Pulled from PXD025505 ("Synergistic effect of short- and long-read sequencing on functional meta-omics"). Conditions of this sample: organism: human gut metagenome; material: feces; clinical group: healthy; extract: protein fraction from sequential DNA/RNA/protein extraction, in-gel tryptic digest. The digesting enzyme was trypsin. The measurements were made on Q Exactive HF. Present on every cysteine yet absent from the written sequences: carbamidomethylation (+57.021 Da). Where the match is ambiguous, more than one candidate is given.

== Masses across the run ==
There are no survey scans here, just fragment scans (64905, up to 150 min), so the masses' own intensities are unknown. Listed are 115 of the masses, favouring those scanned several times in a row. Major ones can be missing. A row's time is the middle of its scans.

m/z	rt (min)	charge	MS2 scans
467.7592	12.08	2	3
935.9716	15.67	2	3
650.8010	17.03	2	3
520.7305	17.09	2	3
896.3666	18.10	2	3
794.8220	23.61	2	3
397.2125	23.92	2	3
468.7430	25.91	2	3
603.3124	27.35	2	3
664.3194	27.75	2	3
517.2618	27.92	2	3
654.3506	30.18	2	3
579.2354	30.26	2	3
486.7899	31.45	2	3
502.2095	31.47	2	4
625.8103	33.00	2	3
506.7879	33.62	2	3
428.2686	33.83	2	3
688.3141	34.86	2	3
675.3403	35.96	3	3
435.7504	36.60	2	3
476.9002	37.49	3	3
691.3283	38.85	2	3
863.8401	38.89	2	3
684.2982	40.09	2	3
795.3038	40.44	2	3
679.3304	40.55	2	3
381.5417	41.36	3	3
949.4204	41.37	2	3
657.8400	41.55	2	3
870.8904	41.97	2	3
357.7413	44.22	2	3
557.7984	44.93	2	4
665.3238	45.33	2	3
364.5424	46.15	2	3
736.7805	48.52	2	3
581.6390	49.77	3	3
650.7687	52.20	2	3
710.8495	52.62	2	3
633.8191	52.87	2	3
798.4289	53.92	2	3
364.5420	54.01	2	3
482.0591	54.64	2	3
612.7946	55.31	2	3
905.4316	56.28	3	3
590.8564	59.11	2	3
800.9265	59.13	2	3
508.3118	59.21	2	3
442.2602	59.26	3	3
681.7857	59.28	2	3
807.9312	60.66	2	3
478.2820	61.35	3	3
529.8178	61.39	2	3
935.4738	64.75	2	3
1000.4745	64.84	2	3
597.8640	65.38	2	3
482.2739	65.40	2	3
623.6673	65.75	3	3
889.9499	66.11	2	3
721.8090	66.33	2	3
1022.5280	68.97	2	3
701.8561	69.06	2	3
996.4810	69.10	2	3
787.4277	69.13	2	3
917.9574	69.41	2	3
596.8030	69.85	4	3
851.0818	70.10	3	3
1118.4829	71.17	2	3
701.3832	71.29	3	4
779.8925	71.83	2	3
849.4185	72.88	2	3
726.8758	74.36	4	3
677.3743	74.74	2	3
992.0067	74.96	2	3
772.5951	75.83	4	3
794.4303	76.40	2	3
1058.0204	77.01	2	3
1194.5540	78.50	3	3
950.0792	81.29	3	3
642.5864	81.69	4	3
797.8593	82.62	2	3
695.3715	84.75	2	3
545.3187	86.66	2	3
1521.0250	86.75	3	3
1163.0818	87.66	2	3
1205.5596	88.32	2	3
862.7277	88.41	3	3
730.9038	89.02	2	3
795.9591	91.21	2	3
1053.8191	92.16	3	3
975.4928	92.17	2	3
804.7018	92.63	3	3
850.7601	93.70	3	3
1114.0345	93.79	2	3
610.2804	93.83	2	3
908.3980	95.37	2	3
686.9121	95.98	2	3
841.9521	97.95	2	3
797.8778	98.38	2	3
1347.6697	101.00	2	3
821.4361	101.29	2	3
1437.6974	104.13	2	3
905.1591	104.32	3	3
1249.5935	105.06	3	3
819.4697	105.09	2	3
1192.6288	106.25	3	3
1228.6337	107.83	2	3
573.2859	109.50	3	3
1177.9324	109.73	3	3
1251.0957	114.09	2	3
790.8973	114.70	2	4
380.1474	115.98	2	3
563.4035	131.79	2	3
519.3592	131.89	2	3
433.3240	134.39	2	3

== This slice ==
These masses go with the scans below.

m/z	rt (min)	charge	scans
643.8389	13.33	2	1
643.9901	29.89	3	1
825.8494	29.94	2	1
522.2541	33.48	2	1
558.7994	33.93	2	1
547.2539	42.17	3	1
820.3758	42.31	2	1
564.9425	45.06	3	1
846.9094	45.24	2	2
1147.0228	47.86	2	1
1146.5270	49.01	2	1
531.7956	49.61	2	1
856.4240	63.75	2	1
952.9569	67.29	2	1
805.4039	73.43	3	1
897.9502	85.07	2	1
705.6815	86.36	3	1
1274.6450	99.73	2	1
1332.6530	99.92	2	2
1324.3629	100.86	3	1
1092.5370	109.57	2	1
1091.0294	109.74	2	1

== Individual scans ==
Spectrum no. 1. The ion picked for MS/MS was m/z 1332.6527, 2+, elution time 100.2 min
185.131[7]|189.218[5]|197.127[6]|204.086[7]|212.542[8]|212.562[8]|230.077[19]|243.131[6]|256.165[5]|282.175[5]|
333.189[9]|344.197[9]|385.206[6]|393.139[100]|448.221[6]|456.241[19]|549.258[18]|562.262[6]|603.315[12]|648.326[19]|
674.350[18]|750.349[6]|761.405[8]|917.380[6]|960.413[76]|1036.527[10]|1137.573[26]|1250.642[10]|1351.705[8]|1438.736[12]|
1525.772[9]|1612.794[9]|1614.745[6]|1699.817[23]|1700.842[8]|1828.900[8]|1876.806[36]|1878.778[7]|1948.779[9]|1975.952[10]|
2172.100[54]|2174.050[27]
Candidate peptides:
* NDYVPVFESSSSTLTFQIVTDSAR at M+1: good, 90%
Fragment annotation:
  333.19 y3 +SAR
  448.22 y4 +D
  549.26 y5 +T
  648.33 y6 +V
  761.41 y7 +I
  1036.53 y9 +FQ
  1137.57 y10 +T
  1250.64 y11 +L
  1351.71 y12 +T
  1438.74 y13 +S
  1525.77 y14 +S
  1612.79 y15 +S
  1699.82 y16 +S
  1828.90 y17 +E
  1975.95 y18 +F
  2172.10 y20 +PV
  230.08 b2 +ND
  393.14 b3 +Y
  197.13 internal-VP
  344.20 internal-PVF

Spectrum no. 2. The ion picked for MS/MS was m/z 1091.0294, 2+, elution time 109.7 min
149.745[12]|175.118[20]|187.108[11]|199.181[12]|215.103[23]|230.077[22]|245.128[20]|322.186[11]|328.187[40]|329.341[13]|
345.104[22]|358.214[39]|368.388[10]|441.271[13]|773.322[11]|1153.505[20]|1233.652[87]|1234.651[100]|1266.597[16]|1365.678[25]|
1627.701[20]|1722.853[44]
Candidate peptides:
* DVLIIDDMISSGESMIDTAR: good, 90%
Fragment annotation:
  175.12 y1 +R
  1153.51 y11
  1266.60 y12 +I
  1627.70 y15 +DDM
  215.10 b2 +DV
  328.19 b3 +L
  441.27 b4 +I
  187.11 a2

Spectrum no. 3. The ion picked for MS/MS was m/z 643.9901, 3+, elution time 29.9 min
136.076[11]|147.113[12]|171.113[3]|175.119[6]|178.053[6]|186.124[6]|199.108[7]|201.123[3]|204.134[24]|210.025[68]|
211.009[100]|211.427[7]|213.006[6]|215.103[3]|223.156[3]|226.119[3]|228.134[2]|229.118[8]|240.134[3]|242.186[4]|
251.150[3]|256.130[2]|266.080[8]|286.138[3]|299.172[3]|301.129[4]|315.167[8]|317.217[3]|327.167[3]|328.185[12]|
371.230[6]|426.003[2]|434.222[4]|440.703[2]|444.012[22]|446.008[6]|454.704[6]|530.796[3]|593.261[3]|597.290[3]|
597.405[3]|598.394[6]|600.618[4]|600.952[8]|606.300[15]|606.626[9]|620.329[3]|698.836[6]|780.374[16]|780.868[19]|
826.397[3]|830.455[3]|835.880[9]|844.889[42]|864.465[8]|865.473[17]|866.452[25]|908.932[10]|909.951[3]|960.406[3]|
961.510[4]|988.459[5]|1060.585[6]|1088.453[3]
Candidate peptides:
* IKEYADRVEGATYTEGK: firm, 99%
Fragment annotation:
  147.11 y1 +K
  204.13 y2 +G
  434.22 y4 +TE
  597.29 y5 +Y
  826.40 y8 +GAT
  698.84 y13^2
  780.37 y14^2 +Y
  844.89 y15^2 +E
  908.93 y16^2 +K
  242.19 b2 +IK
  371.23 b3 +E
  186.12 y2-H2O
  315.17 y3-H2O
  835.88 y15-H2O^2
  286.14 internal-VEG
  136.08 immonium Y

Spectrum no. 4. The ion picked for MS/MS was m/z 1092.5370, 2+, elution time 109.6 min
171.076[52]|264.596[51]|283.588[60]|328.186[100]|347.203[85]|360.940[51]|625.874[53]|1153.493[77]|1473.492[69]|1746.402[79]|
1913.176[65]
Candidate peptides: unassigned

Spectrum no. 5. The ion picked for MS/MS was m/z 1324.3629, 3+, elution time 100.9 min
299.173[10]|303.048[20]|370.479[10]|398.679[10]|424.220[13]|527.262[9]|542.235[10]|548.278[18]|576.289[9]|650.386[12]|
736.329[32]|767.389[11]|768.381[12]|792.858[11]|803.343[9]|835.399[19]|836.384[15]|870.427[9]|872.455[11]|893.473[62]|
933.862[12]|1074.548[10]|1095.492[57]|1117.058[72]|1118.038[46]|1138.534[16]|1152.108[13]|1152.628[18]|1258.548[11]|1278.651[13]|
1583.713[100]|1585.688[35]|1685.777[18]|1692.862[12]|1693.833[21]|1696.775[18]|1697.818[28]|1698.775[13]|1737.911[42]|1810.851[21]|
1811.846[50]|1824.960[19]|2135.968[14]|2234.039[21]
Candidate peptides:
* LANPVSLTDKIQLACLPPAGTILPNNYPCYVTGWGR at M+1: tentative, 55%
Fragment annotation:
  576.29 y5
  1095.49 y9
  1258.55 y10 +Y
  1583.71 y13 +PNN
  1696.78 y14 +L
  1117.06 y20^2
  299.17 b3 +LAN
  893.47 b9-H2O
  424.22 internal-PPAGT

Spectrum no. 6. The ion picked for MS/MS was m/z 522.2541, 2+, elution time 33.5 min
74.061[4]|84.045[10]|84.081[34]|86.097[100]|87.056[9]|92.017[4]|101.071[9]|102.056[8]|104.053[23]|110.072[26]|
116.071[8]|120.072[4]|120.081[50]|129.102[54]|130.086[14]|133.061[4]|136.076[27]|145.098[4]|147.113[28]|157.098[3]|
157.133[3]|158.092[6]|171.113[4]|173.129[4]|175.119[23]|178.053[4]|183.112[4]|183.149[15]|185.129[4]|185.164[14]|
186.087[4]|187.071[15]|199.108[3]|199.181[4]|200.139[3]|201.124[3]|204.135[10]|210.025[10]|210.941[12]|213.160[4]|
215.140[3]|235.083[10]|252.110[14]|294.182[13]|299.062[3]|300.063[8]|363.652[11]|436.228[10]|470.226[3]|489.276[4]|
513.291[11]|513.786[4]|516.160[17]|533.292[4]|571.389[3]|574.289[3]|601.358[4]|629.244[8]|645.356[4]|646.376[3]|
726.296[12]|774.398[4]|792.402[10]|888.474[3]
Candidate peptides:
* NHGPFTWGK: good, 90%
Fragment annotation:
  147.11 y1 +K
  204.14 y2 +G
  792.40 y7
  252.11 b2 +NH
  129.10 y1-H2O
  130.09 y1-NH3
  774.40 y7-H2O
  235.08 b2-NH3
  87.06 a1
  74.06 immonium T
  84.08 immonium K-NH3
  110.07 immonium H
  120.08 immonium F

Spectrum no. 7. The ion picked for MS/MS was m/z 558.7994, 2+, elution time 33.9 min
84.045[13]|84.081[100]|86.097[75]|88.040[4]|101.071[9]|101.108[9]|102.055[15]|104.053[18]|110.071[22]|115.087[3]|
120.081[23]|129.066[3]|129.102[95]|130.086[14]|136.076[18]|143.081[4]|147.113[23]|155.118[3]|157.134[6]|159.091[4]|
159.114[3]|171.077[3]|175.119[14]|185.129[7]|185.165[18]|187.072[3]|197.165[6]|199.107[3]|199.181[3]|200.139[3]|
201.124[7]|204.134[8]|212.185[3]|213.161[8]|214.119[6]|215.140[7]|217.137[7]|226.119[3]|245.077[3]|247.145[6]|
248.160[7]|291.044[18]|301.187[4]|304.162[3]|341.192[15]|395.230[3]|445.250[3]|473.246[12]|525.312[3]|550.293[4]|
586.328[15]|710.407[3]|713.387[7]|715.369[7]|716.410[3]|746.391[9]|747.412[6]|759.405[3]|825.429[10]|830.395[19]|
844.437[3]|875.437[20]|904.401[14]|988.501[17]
Candidate peptides:
* KYDTLTFTK: firm, 99%
Fragment annotation:
  147.11 y1 +K
  248.16 y2 +T
  395.23 y3 +F
  710.41 y6 +TLT
  825.43 y7 +D
  988.50 y8 +Y
  129.10 y1-H2O
  130.09 y1-NH3
  101.11 a1
  550.29 parent-NH3^2
  84.08 immonium K-NH3
  86.10 immonium L/I
  88.04 immonium D
  120.08 immonium F
  136.08 immonium Y

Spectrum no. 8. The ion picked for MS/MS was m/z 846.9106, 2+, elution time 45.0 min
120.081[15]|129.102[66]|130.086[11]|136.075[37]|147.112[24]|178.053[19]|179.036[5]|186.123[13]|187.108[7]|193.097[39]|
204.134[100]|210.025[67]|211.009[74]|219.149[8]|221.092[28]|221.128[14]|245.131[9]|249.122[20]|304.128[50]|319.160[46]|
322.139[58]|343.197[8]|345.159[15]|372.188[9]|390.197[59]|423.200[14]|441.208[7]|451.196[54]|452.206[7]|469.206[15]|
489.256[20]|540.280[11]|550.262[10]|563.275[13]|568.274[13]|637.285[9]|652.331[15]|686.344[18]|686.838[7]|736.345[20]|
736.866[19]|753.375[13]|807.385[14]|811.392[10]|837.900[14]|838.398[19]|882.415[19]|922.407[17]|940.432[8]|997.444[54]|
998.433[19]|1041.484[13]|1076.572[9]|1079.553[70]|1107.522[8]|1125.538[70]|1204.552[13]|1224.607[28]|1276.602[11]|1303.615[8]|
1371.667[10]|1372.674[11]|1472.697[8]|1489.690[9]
Candidate peptides:
* GYTFVKDETYVADGK: firm, 99%
Fragment annotation:
  147.11 y1 +K
  204.13 y2 +G
  319.16 y3 +D
  390.20 y4 +A
  652.33 y6 +YV
  753.38 y7 +T
  882.42 y8 +E
  997.44 y9 +D
  1125.54 y10 +K
  563.28 y10^2
  1224.61 y11 +V
  1371.67 y12 +F
  686.34 y12^2
  736.87 y13^2 +T
  221.09 b2 +GY
  322.14 b3 +T
  469.21 b4 +F
  568.27 b5 +V
  811.39 b7 +KD
  940.43 b8 +E
  1041.48 b9 +T
  1204.55 b10 +Y
  1303.62 b11 +V
  1489.69 b13 +AD
  129.10 y1-H2O
  130.09 y1-NH3
  186.12 y2-H2O
  187.11 y2-NH3
  372.19 y4-H2O
  736.35 y7-NH3
  1107.52 y10-H2O
  304.13 b3-H2O
  451.20 b4-H2O
  550.26 b5-H2O
  193.10 a2
  540.28 a5
  837.90 parent-H2O^2
  838.40 parent-NH3^2
  221.13 internal-TF-CO
  249.12 internal-TF
  343.20 internal-VKD
  120.08 immonium F
  136.08 immonium Y
  1372.67 y12 iso1

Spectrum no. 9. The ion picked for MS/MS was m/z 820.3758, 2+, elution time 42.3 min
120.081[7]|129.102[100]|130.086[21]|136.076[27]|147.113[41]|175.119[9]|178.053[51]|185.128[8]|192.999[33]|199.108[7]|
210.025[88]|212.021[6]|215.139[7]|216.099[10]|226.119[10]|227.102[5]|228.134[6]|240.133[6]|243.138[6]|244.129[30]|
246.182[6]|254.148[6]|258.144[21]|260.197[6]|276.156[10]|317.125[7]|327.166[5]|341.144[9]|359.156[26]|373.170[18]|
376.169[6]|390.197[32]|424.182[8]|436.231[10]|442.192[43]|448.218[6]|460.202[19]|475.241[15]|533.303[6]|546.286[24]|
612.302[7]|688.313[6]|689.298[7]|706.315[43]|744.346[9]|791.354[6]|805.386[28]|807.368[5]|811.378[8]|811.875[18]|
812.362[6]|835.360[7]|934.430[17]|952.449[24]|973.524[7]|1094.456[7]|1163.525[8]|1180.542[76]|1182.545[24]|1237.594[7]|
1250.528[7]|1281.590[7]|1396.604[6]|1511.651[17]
Candidate peptides:
* KDDTPMFVCGVNEK: firm, 99%
Fragment annotation:
  147.11 y1 +K
  276.16 y2 +E
  390.20 y3 +N
  546.29 y5 +GV
  706.32 y6 +C
  805.39 y7 +V
  952.45 y8 +F
  1180.54 y10 +PM
  1281.59 y11 +T
  1396.60 y12 +D
  1511.65 y13 +D
  244.13 b2 +KD
  359.16 b3 +D
  460.20 b4 +T
  835.36 b7 +PMF
  934.43 b8 +V
  1094.46 b9 +C
  129.10 y1-H2O
  130.09 y1-NH3
  258.14 y2-H2O
  373.17 y3-NH3
  688.31 y6-H2O
  689.30 y6-NH3
  1163.53 y10-NH3
  226.12 b2-H2O
  227.10 b2-NH3
  341.14 b3-H2O
  442.19 b4-H2O
  807.37 a7
  811.38 parent-H2O^2
  199.11 internal-TP
  317.13 internal-VCG
  376.17 internal-PMF
  120.08 immonium F

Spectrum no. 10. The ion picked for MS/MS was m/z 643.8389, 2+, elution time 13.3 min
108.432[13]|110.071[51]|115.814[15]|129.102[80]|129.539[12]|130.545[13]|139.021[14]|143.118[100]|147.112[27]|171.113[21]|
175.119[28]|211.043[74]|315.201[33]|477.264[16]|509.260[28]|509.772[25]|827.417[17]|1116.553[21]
Candidate peptides: not identified

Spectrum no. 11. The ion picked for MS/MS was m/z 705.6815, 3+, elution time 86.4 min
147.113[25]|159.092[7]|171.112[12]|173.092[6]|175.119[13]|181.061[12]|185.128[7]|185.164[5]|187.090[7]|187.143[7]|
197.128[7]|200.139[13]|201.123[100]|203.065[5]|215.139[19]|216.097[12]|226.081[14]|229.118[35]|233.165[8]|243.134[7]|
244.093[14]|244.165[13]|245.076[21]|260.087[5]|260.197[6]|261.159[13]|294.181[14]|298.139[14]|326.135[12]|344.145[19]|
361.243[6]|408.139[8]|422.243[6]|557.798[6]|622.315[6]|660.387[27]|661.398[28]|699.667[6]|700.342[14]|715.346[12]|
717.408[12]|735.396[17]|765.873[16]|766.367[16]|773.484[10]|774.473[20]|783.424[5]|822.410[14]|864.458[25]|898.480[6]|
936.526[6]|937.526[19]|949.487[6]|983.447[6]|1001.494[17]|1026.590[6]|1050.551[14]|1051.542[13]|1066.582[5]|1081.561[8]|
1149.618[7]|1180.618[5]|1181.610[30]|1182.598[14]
Candidate peptides:
* QDVELTAEDLHELAEQFK: firm, 99%
Fragment annotation:
  147.11 y1 +K
  294.18 y2 +F
  422.24 y3 +Q
  622.32 y5 +AE
  735.40 y6 +L
  864.46 y7 +E
  1001.49 y8 +H
  557.80 y9^2 +L
  715.35 y12^2 +AED
  765.87 y13^2 +T
  822.41 y14^2 +L
  244.09 b2 +QD
  226.08 b2-H2O
  326.14 b3-NH3
  983.45 b9-H2O
  216.10 a2
  699.67 parent-H2O^3
  344.15 internal-DVE
  766.37 y13^2 iso1

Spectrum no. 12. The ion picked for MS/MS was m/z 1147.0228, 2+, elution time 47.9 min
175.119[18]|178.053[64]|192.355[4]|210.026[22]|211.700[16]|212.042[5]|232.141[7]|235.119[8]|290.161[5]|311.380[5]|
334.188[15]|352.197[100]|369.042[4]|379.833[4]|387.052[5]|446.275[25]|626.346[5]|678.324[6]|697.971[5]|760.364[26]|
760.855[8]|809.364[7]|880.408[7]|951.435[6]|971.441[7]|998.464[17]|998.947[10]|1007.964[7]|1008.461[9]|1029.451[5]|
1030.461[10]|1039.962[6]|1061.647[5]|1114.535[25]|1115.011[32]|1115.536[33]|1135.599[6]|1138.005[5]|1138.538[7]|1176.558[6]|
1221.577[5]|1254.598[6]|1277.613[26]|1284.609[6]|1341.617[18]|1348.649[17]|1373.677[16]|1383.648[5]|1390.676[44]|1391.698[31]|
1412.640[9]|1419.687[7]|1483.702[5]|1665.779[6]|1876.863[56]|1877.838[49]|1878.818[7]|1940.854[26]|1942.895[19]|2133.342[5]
Candidate peptides:
* TLHPDNMAAGPASYGM(+15.99)TDTLGR at M+1: firm, 99%
Fragment annotation:
  175.12 y1 +R
  232.14 y2 +G
  446.28 y4 +TL
  1029.45 y9
  1284.61 y12 +PAS
  1341.62 y13 +G
  1412.64 y14 +A
  1483.70 y15 +A
  1940.85 y19
  352.20 b3 +TLH
  678.32 b6 +PDN
  809.36 b7 +M
  880.41 b8 +A
  951.44 b9 +A
  1008.46 b10 +G
  1176.56 b12 +PA
  1277.61 y13-CH4SO
  1348.65 y14-CH4SO
  1419.69 y15-CH4SO
  1876.86 y19-CH4SO
  1030.46 y20-H2O^2
  334.19 b3-H2O
  1114.54 parent-CH4SO^2
  1138.01 parent-NH3^2

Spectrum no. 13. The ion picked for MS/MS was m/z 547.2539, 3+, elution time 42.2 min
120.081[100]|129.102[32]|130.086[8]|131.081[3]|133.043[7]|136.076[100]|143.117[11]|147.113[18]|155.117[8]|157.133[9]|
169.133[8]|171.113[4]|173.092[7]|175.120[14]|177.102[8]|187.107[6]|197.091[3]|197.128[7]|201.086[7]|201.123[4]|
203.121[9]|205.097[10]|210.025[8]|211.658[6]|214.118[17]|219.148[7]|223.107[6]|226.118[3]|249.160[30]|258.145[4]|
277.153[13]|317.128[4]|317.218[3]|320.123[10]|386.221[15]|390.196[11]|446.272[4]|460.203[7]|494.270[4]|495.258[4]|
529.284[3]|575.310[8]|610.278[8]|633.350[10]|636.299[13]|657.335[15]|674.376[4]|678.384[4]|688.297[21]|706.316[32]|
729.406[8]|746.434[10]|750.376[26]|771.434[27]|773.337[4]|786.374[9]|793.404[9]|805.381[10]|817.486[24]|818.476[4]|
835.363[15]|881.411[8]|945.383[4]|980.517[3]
The same neutral mass as scan 9, at another charge and at about the same time. Shared peaks include scan 9's b4, b7, y1, y3, y6 and y7.
Candidate peptides:
* KDDTPMFVCGVNEK: good, 90%
Fragment annotation:
  147.11 y1 +K
  390.20 y3 +NE
  706.32 y6 +CGV
  805.38 y7 +V
  460.20 b4
  688.30 b6 +PM
  835.36 b7 +F
  129.10 y1-H2O
  130.09 y1-NH3
  258.15 y2-H2O
  226.12 b2-H2O
  317.13 internal-VCG
  120.08 immonium F
  133.04 immonium C(cam)

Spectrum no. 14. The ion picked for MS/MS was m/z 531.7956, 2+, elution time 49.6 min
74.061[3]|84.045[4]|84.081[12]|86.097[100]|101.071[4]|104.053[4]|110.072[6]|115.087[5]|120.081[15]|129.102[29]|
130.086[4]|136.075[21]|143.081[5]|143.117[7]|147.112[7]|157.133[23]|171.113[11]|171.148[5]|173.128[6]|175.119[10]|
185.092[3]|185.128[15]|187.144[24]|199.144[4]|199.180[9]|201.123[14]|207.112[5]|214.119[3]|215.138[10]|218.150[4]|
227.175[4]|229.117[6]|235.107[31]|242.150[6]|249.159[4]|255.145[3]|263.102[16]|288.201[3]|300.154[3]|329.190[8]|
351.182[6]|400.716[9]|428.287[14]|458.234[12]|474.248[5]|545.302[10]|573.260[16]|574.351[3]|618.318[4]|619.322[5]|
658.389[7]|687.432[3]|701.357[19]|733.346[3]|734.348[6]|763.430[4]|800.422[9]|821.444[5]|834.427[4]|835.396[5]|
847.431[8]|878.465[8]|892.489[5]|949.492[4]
Candidate peptides:
* LADSFTPLAK: firm, 99%
Fragment annotation:
  147.11 y1 +K
  218.15 y2 +A
  428.29 y4 +PL
  763.43 y7 +SFT
  878.47 y8 +D
  949.49 y9 +A
  185.13 b2 +LA
  300.15 b3 +D
  129.10 y1-H2O
  130.09 y1-NH3
  201.12 y2-NH3
  658.39 y6-H2O
  157.13 a2
  74.06 immonium T
  84.08 immonium K-NH3
  86.10 immonium L/I
  120.08 immonium F

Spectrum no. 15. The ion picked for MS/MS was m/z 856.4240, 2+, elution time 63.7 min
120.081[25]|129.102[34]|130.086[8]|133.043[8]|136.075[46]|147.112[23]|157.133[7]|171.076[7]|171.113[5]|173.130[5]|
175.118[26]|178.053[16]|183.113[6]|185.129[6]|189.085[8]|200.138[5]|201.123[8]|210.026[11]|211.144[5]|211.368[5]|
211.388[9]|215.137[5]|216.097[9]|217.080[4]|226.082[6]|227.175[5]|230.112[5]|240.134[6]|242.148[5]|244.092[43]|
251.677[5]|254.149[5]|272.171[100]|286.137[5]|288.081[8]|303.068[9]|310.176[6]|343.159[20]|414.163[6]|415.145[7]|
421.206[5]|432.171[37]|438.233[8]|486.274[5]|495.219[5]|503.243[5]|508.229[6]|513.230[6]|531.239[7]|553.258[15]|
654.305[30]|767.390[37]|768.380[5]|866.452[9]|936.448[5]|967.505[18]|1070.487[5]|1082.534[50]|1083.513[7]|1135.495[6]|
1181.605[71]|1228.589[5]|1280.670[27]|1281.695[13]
Candidate peptides: no peptide assigned

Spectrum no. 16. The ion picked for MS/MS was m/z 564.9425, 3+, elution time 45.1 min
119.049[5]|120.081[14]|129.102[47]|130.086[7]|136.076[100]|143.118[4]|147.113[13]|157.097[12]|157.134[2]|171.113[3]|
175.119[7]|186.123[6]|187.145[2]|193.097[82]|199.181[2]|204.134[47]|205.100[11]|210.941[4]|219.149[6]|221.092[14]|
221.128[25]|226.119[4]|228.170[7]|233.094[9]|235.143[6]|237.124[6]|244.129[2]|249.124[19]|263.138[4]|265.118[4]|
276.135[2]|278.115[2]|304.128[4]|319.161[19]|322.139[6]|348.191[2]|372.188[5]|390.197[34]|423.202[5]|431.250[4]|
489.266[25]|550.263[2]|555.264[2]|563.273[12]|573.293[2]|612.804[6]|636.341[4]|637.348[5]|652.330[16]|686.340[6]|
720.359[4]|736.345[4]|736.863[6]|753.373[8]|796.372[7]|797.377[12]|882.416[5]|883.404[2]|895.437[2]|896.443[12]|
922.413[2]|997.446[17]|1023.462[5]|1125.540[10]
Same neutral mass as scan 8, in a different charge state and at about the same time. Shared peaks include scan 8's y6, y7, y8, y9, y10, y10^2, y12^2 and y13^2.
Candidate peptides:
* GYTFVKDETYVADGK: firm, 99%
Fragment annotation:
  147.11 y1 +K
  204.13 y2 +G
  319.16 y3 +D
  390.20 y4 +A
  489.27 y5 +V
  652.33 y6 +Y
  753.37 y7 +T
  882.42 y8 +E
  997.45 y9 +D
  1125.54 y10 +K
  563.27 y10^2
  612.80 y11^2 +V
  686.34 y12^2 +F
  736.86 y13^2 +T
  221.09 b2 +GY
  322.14 b3 +T
  129.10 y1-H2O
  130.09 y1-NH3
  186.12 y2-H2O
  372.19 y4-H2O
  736.35 y7-NH3
  304.13 b3-H2O
  550.26 b5-H2O
  193.10 a2
  143.12 internal-VA-CO
  171.11 internal-VA
  221.13 internal-TF-CO
  228.17 internal-VK
  235.14 internal-YV-CO
  237.12 internal-YT-CO
  244.13 internal-KD
  249.12 internal-TF
  263.14 internal-YV
  265.12 internal-YT
  348.19 internal-TFV
  120.08 immonium F
  136.08 immonium Y

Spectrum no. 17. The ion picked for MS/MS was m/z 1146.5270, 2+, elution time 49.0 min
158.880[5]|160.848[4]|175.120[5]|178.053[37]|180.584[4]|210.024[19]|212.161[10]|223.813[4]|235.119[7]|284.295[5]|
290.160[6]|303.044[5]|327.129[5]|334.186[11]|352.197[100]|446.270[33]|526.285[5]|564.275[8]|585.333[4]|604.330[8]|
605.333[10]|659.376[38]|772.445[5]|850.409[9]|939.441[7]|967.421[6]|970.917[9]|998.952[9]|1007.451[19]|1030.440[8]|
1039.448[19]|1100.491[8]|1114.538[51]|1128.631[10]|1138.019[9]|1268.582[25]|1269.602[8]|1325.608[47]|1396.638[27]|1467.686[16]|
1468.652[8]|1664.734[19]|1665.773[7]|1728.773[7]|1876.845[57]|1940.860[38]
Candidate peptides:
* TLHPDNM(+15.99)AAGPASYGMTDTLGR: firm, 99%
Fragment annotation:
  175.12 y1 +R
  446.27 y4 +TLG
  850.41 y8
  1100.49 y10 +SY
  1268.58 y12 +PA
  1325.61 y13 +G
  1396.64 y14 +A
  1467.69 y15 +A
  1728.77 y17 +NM(+15.99)
  1940.86 y19 +PD
  970.92 y19^2
  1039.45 y20^2 +H
  352.20 b3 +TLH
  564.28 b5 +PD
  967.42 b9
  1876.85 y19-CH4SO
  1007.45 y20-CH4SO^2
  1030.44 y20-H2O^2
  334.19 b3-H2O
  1138.02 parent-NH3^2
  235.12 internal-HP
  327.13 internal-PDN

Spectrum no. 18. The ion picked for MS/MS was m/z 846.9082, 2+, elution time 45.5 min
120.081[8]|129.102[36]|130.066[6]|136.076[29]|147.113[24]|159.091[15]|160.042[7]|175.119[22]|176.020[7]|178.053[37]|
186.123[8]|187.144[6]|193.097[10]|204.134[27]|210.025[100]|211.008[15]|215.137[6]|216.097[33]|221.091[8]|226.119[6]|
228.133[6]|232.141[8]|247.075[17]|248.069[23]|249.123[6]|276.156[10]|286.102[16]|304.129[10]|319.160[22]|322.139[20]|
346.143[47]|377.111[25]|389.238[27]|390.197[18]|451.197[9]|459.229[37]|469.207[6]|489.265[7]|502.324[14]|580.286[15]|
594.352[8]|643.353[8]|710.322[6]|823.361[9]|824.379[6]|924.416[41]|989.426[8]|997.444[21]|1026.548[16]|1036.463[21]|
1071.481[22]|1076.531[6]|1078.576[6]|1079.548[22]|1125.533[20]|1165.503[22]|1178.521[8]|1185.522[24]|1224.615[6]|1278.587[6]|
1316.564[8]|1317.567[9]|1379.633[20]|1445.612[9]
The same neutral mass as scan 16, in a different charge state and at about the same time. Shared peaks include scan 16's b3, y1, y2, y3, y4, y5, y9 and y10.
Candidate peptides:
* GYTFVKDETYVADGK: firm, 99%
Fragment annotation:
  147.11 y1 +K
  204.13 y2 +G
  319.16 y3 +D
  390.20 y4 +A
  489.27 y5 +V
  997.44 y9
  1125.53 y10 +K
  1224.62 y11 +V
  221.09 b2 +GY
  322.14 b3 +T
  469.21 b4 +F
  129.10 y1-H2O
  186.12 y2-H2O
  304.13 b3-H2O
  451.20 b4-H2O
  193.10 a2
  120.08 immonium F
  136.08 immonium Y
Looks chimeric with: SCEMNFTNEGGYAGR, charge 2, m/z 846.84; its peaks: y1 175.12, y2 232.14, b2 248.07, b3 377.11, y6 580.29, y8 823.36, y9 924.42, y10 1071.48, y11 1185.52, y12 1316.56, y13 1445.61

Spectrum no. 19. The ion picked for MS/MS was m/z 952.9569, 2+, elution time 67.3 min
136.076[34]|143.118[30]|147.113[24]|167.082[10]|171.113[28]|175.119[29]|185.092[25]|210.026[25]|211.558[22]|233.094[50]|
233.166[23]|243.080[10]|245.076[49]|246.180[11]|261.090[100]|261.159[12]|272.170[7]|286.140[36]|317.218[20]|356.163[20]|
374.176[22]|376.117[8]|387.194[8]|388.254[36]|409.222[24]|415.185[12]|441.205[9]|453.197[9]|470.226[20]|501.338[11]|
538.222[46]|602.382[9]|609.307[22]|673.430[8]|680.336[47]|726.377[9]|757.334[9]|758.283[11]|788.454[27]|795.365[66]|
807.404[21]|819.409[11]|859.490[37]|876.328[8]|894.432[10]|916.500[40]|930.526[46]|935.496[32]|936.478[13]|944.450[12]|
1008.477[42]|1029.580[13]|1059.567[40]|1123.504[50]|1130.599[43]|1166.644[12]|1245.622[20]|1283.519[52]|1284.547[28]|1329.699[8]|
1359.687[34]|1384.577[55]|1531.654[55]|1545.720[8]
Candidate peptides:
* GIDEMNDAEAADATIAAVK: good, 90%
Fragment annotation:
  147.11 y1 +K
  246.18 y2 +V
  317.22 y3 +A
  388.25 y4 +A
  501.34 y5 +I
  602.38 y6 +T
  673.43 y7 +A
  788.45 y8 +D
  859.49 y9 +A
  930.53 y10 +A
  1059.57 y11 +E
  1130.60 y12 +A
  1245.62 y13 +D
  1359.69 y14 +N
  680.34 y14^2
  171.11 b2 +GI
  286.14 b3 +D
  415.19 b4 +E
  143.12 a2
  944.45 parent-NH3^2
  376.12 internal-DEM

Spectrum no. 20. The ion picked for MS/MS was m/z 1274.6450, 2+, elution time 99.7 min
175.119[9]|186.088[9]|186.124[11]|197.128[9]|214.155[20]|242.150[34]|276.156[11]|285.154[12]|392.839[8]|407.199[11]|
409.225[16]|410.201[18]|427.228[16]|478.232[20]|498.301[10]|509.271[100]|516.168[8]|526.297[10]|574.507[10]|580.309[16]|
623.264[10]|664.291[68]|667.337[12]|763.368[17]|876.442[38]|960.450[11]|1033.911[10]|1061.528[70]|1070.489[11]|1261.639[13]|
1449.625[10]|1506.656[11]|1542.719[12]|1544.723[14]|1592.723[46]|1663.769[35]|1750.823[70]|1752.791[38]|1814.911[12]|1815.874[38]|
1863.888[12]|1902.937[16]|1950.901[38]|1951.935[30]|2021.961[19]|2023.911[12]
Candidate peptides:
* QIANVASISASDETVGQLVADAMEK at M+1: firm, 99%
Fragment annotation:
  276.16 y2 +EK
  407.20 y3 +M
  478.23 y4 +A
  664.29 y6 +AD
  763.37 y7 +V
  876.44 y8 +L
  1061.53 y10 +GQ
  1261.64 y12 +TV
  1592.72 y15 +SDE
  1663.77 y16 +A
  1750.82 y17 +S
  1863.89 y18 +I
  1950.90 y19 +S
  2021.96 y20 +A
  242.15 b2 +QI
  427.23 b4 +AN
  526.30 b5 +V
  409.23 b4-H2O
  410.20 b4-NH3
  509.27 b5-NH3
  580.31 b6-NH3
  667.34 b7-NH3
  214.16 a2
  498.30 a5
  186.09 internal-AN
  285.15 internal-ANV

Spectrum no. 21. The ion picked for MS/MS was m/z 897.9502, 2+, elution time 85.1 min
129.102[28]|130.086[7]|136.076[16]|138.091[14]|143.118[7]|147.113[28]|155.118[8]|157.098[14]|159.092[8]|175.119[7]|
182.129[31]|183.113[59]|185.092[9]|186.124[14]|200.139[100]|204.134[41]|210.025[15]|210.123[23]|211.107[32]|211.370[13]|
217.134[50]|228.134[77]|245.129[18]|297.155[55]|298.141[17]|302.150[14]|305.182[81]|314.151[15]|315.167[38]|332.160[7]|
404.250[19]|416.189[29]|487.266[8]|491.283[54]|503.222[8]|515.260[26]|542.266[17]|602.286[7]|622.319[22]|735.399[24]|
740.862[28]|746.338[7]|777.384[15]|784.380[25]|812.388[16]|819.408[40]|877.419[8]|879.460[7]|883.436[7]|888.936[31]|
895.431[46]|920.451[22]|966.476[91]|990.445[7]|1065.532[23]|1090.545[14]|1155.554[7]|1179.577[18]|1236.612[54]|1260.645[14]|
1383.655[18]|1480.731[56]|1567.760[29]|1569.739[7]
Candidate peptides:
* QVSPFGNVACLMSVTGK: firm, 99%
Fragment annotation:
  147.11 y1 +K
  204.13 y2 +G
  305.18 y3 +T
  404.25 y4 +V
  491.28 y5 +S
  622.32 y6 +M
  735.40 y7 +L
  895.43 y8 +C
  966.48 y9 +A
  1065.53 y10 +V
  1179.58 y11 +N
  1236.61 y12 +G
  1480.73 y14 +PF
  740.86 y14^2
  1567.76 y15 +S
  784.38 y15^2
  228.13 b2 +QV
  315.17 b3 +S
  129.10 y1-H2O
  130.09 y1-NH3
  186.12 y2-H2O
  877.42 y8-H2O
  210.12 b2-H2O
  211.11 b2-NH3
  297.16 b3-H2O
  298.14 b3-NH3
  542.27 b5-NH3
  812.39 b8-NH3
  883.44 b9-NH3
  1155.55 b11-H2O
  200.14 a2
  888.94 parent-H2O^2
  157.10 internal-SP-CO
  185.09 internal-SP
  217.13 internal-PF-CO
  245.13 internal-PF
  302.15 internal-PFG
  314.15 internal-SPF-H2O
  332.16 internal-SPF
  515.26 internal-PFGNV

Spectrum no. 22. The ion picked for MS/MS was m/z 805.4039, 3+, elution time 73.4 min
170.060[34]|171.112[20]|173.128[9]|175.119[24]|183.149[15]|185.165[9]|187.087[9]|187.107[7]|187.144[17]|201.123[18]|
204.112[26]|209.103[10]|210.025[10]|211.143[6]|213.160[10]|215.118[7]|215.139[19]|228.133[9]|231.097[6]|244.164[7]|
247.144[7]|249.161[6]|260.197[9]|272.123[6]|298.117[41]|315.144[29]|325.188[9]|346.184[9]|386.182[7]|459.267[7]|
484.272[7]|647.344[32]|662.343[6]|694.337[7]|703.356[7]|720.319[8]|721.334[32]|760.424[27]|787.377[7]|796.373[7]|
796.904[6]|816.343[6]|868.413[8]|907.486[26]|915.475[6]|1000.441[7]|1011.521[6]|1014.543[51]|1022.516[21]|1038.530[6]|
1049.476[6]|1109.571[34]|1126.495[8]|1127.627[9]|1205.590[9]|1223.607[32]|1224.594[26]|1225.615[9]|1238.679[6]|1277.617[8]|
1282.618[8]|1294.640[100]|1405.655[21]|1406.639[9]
Candidate peptides: no reliable match

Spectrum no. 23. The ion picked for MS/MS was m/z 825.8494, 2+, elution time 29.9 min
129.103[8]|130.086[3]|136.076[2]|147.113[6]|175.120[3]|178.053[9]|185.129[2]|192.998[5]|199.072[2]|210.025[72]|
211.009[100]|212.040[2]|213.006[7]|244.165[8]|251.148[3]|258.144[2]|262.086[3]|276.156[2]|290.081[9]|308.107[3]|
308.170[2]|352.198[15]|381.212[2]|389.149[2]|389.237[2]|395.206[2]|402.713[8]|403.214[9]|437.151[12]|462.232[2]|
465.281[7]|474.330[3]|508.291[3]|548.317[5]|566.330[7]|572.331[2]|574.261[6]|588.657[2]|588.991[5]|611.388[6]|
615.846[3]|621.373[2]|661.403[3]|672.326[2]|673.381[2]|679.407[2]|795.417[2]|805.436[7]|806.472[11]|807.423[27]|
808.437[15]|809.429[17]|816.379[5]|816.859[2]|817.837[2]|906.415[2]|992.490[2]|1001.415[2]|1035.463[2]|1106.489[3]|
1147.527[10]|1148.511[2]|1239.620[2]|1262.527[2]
Candidate peptides:
* CEVDPNKDCAWEK: good, 90%
Fragment annotation:
  147.11 y1 +K
  276.16 y2 +E
  462.23 y3 +W
  1147.53 y9
  574.26 y9^2
  1262.53 y10 +D
  290.08 b2 +CE
  389.15 b3 +V
  129.10 y1-H2O
  130.09 y1-NH3
  258.14 y2-H2O
  262.09 a2
  816.86 parent-H2O^2

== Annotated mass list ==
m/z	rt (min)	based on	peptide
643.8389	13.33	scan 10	unknown
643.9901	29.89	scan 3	IKEYADRVEGATYTEGK
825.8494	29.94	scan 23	CEVDPNKDCAWEK
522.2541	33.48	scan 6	NHGPFTWGK
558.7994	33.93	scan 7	KYDTLTFTK
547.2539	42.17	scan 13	KDDTPMFVCGVNEK
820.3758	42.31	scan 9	KDDTPMFVCGVNEK
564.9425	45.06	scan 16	GYTFVKDETYVADGK
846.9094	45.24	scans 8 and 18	GYTFVKDETYVADGK
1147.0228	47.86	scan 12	TLHPDNMAAGPASYGM(+15.99)TDTLGR at M+1
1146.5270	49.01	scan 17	TLHPDNM(+15.99)AAGPASYGMTDTLGR
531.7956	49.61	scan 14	LADSFTPLAK
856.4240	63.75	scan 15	unknown
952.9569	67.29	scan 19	GIDEMNDAEAADATIAAVK
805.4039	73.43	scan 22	unknown
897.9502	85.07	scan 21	QVSPFGNVACLMSVTGK
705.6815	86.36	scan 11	QDVELTAEDLHELAEQFK
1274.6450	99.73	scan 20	QIANVASISASDETVGQLVADAMEK at M+1
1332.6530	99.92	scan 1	NDYVPVFESSSSTLTFQIVTDSAR at M+1
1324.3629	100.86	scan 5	LANPVSLTDKIQLACLPPAGTILPNNYPCYVTGWGR at M+1 (uncertain)
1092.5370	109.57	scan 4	unknown
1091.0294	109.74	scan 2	DVLIIDDMISSGESMIDTAR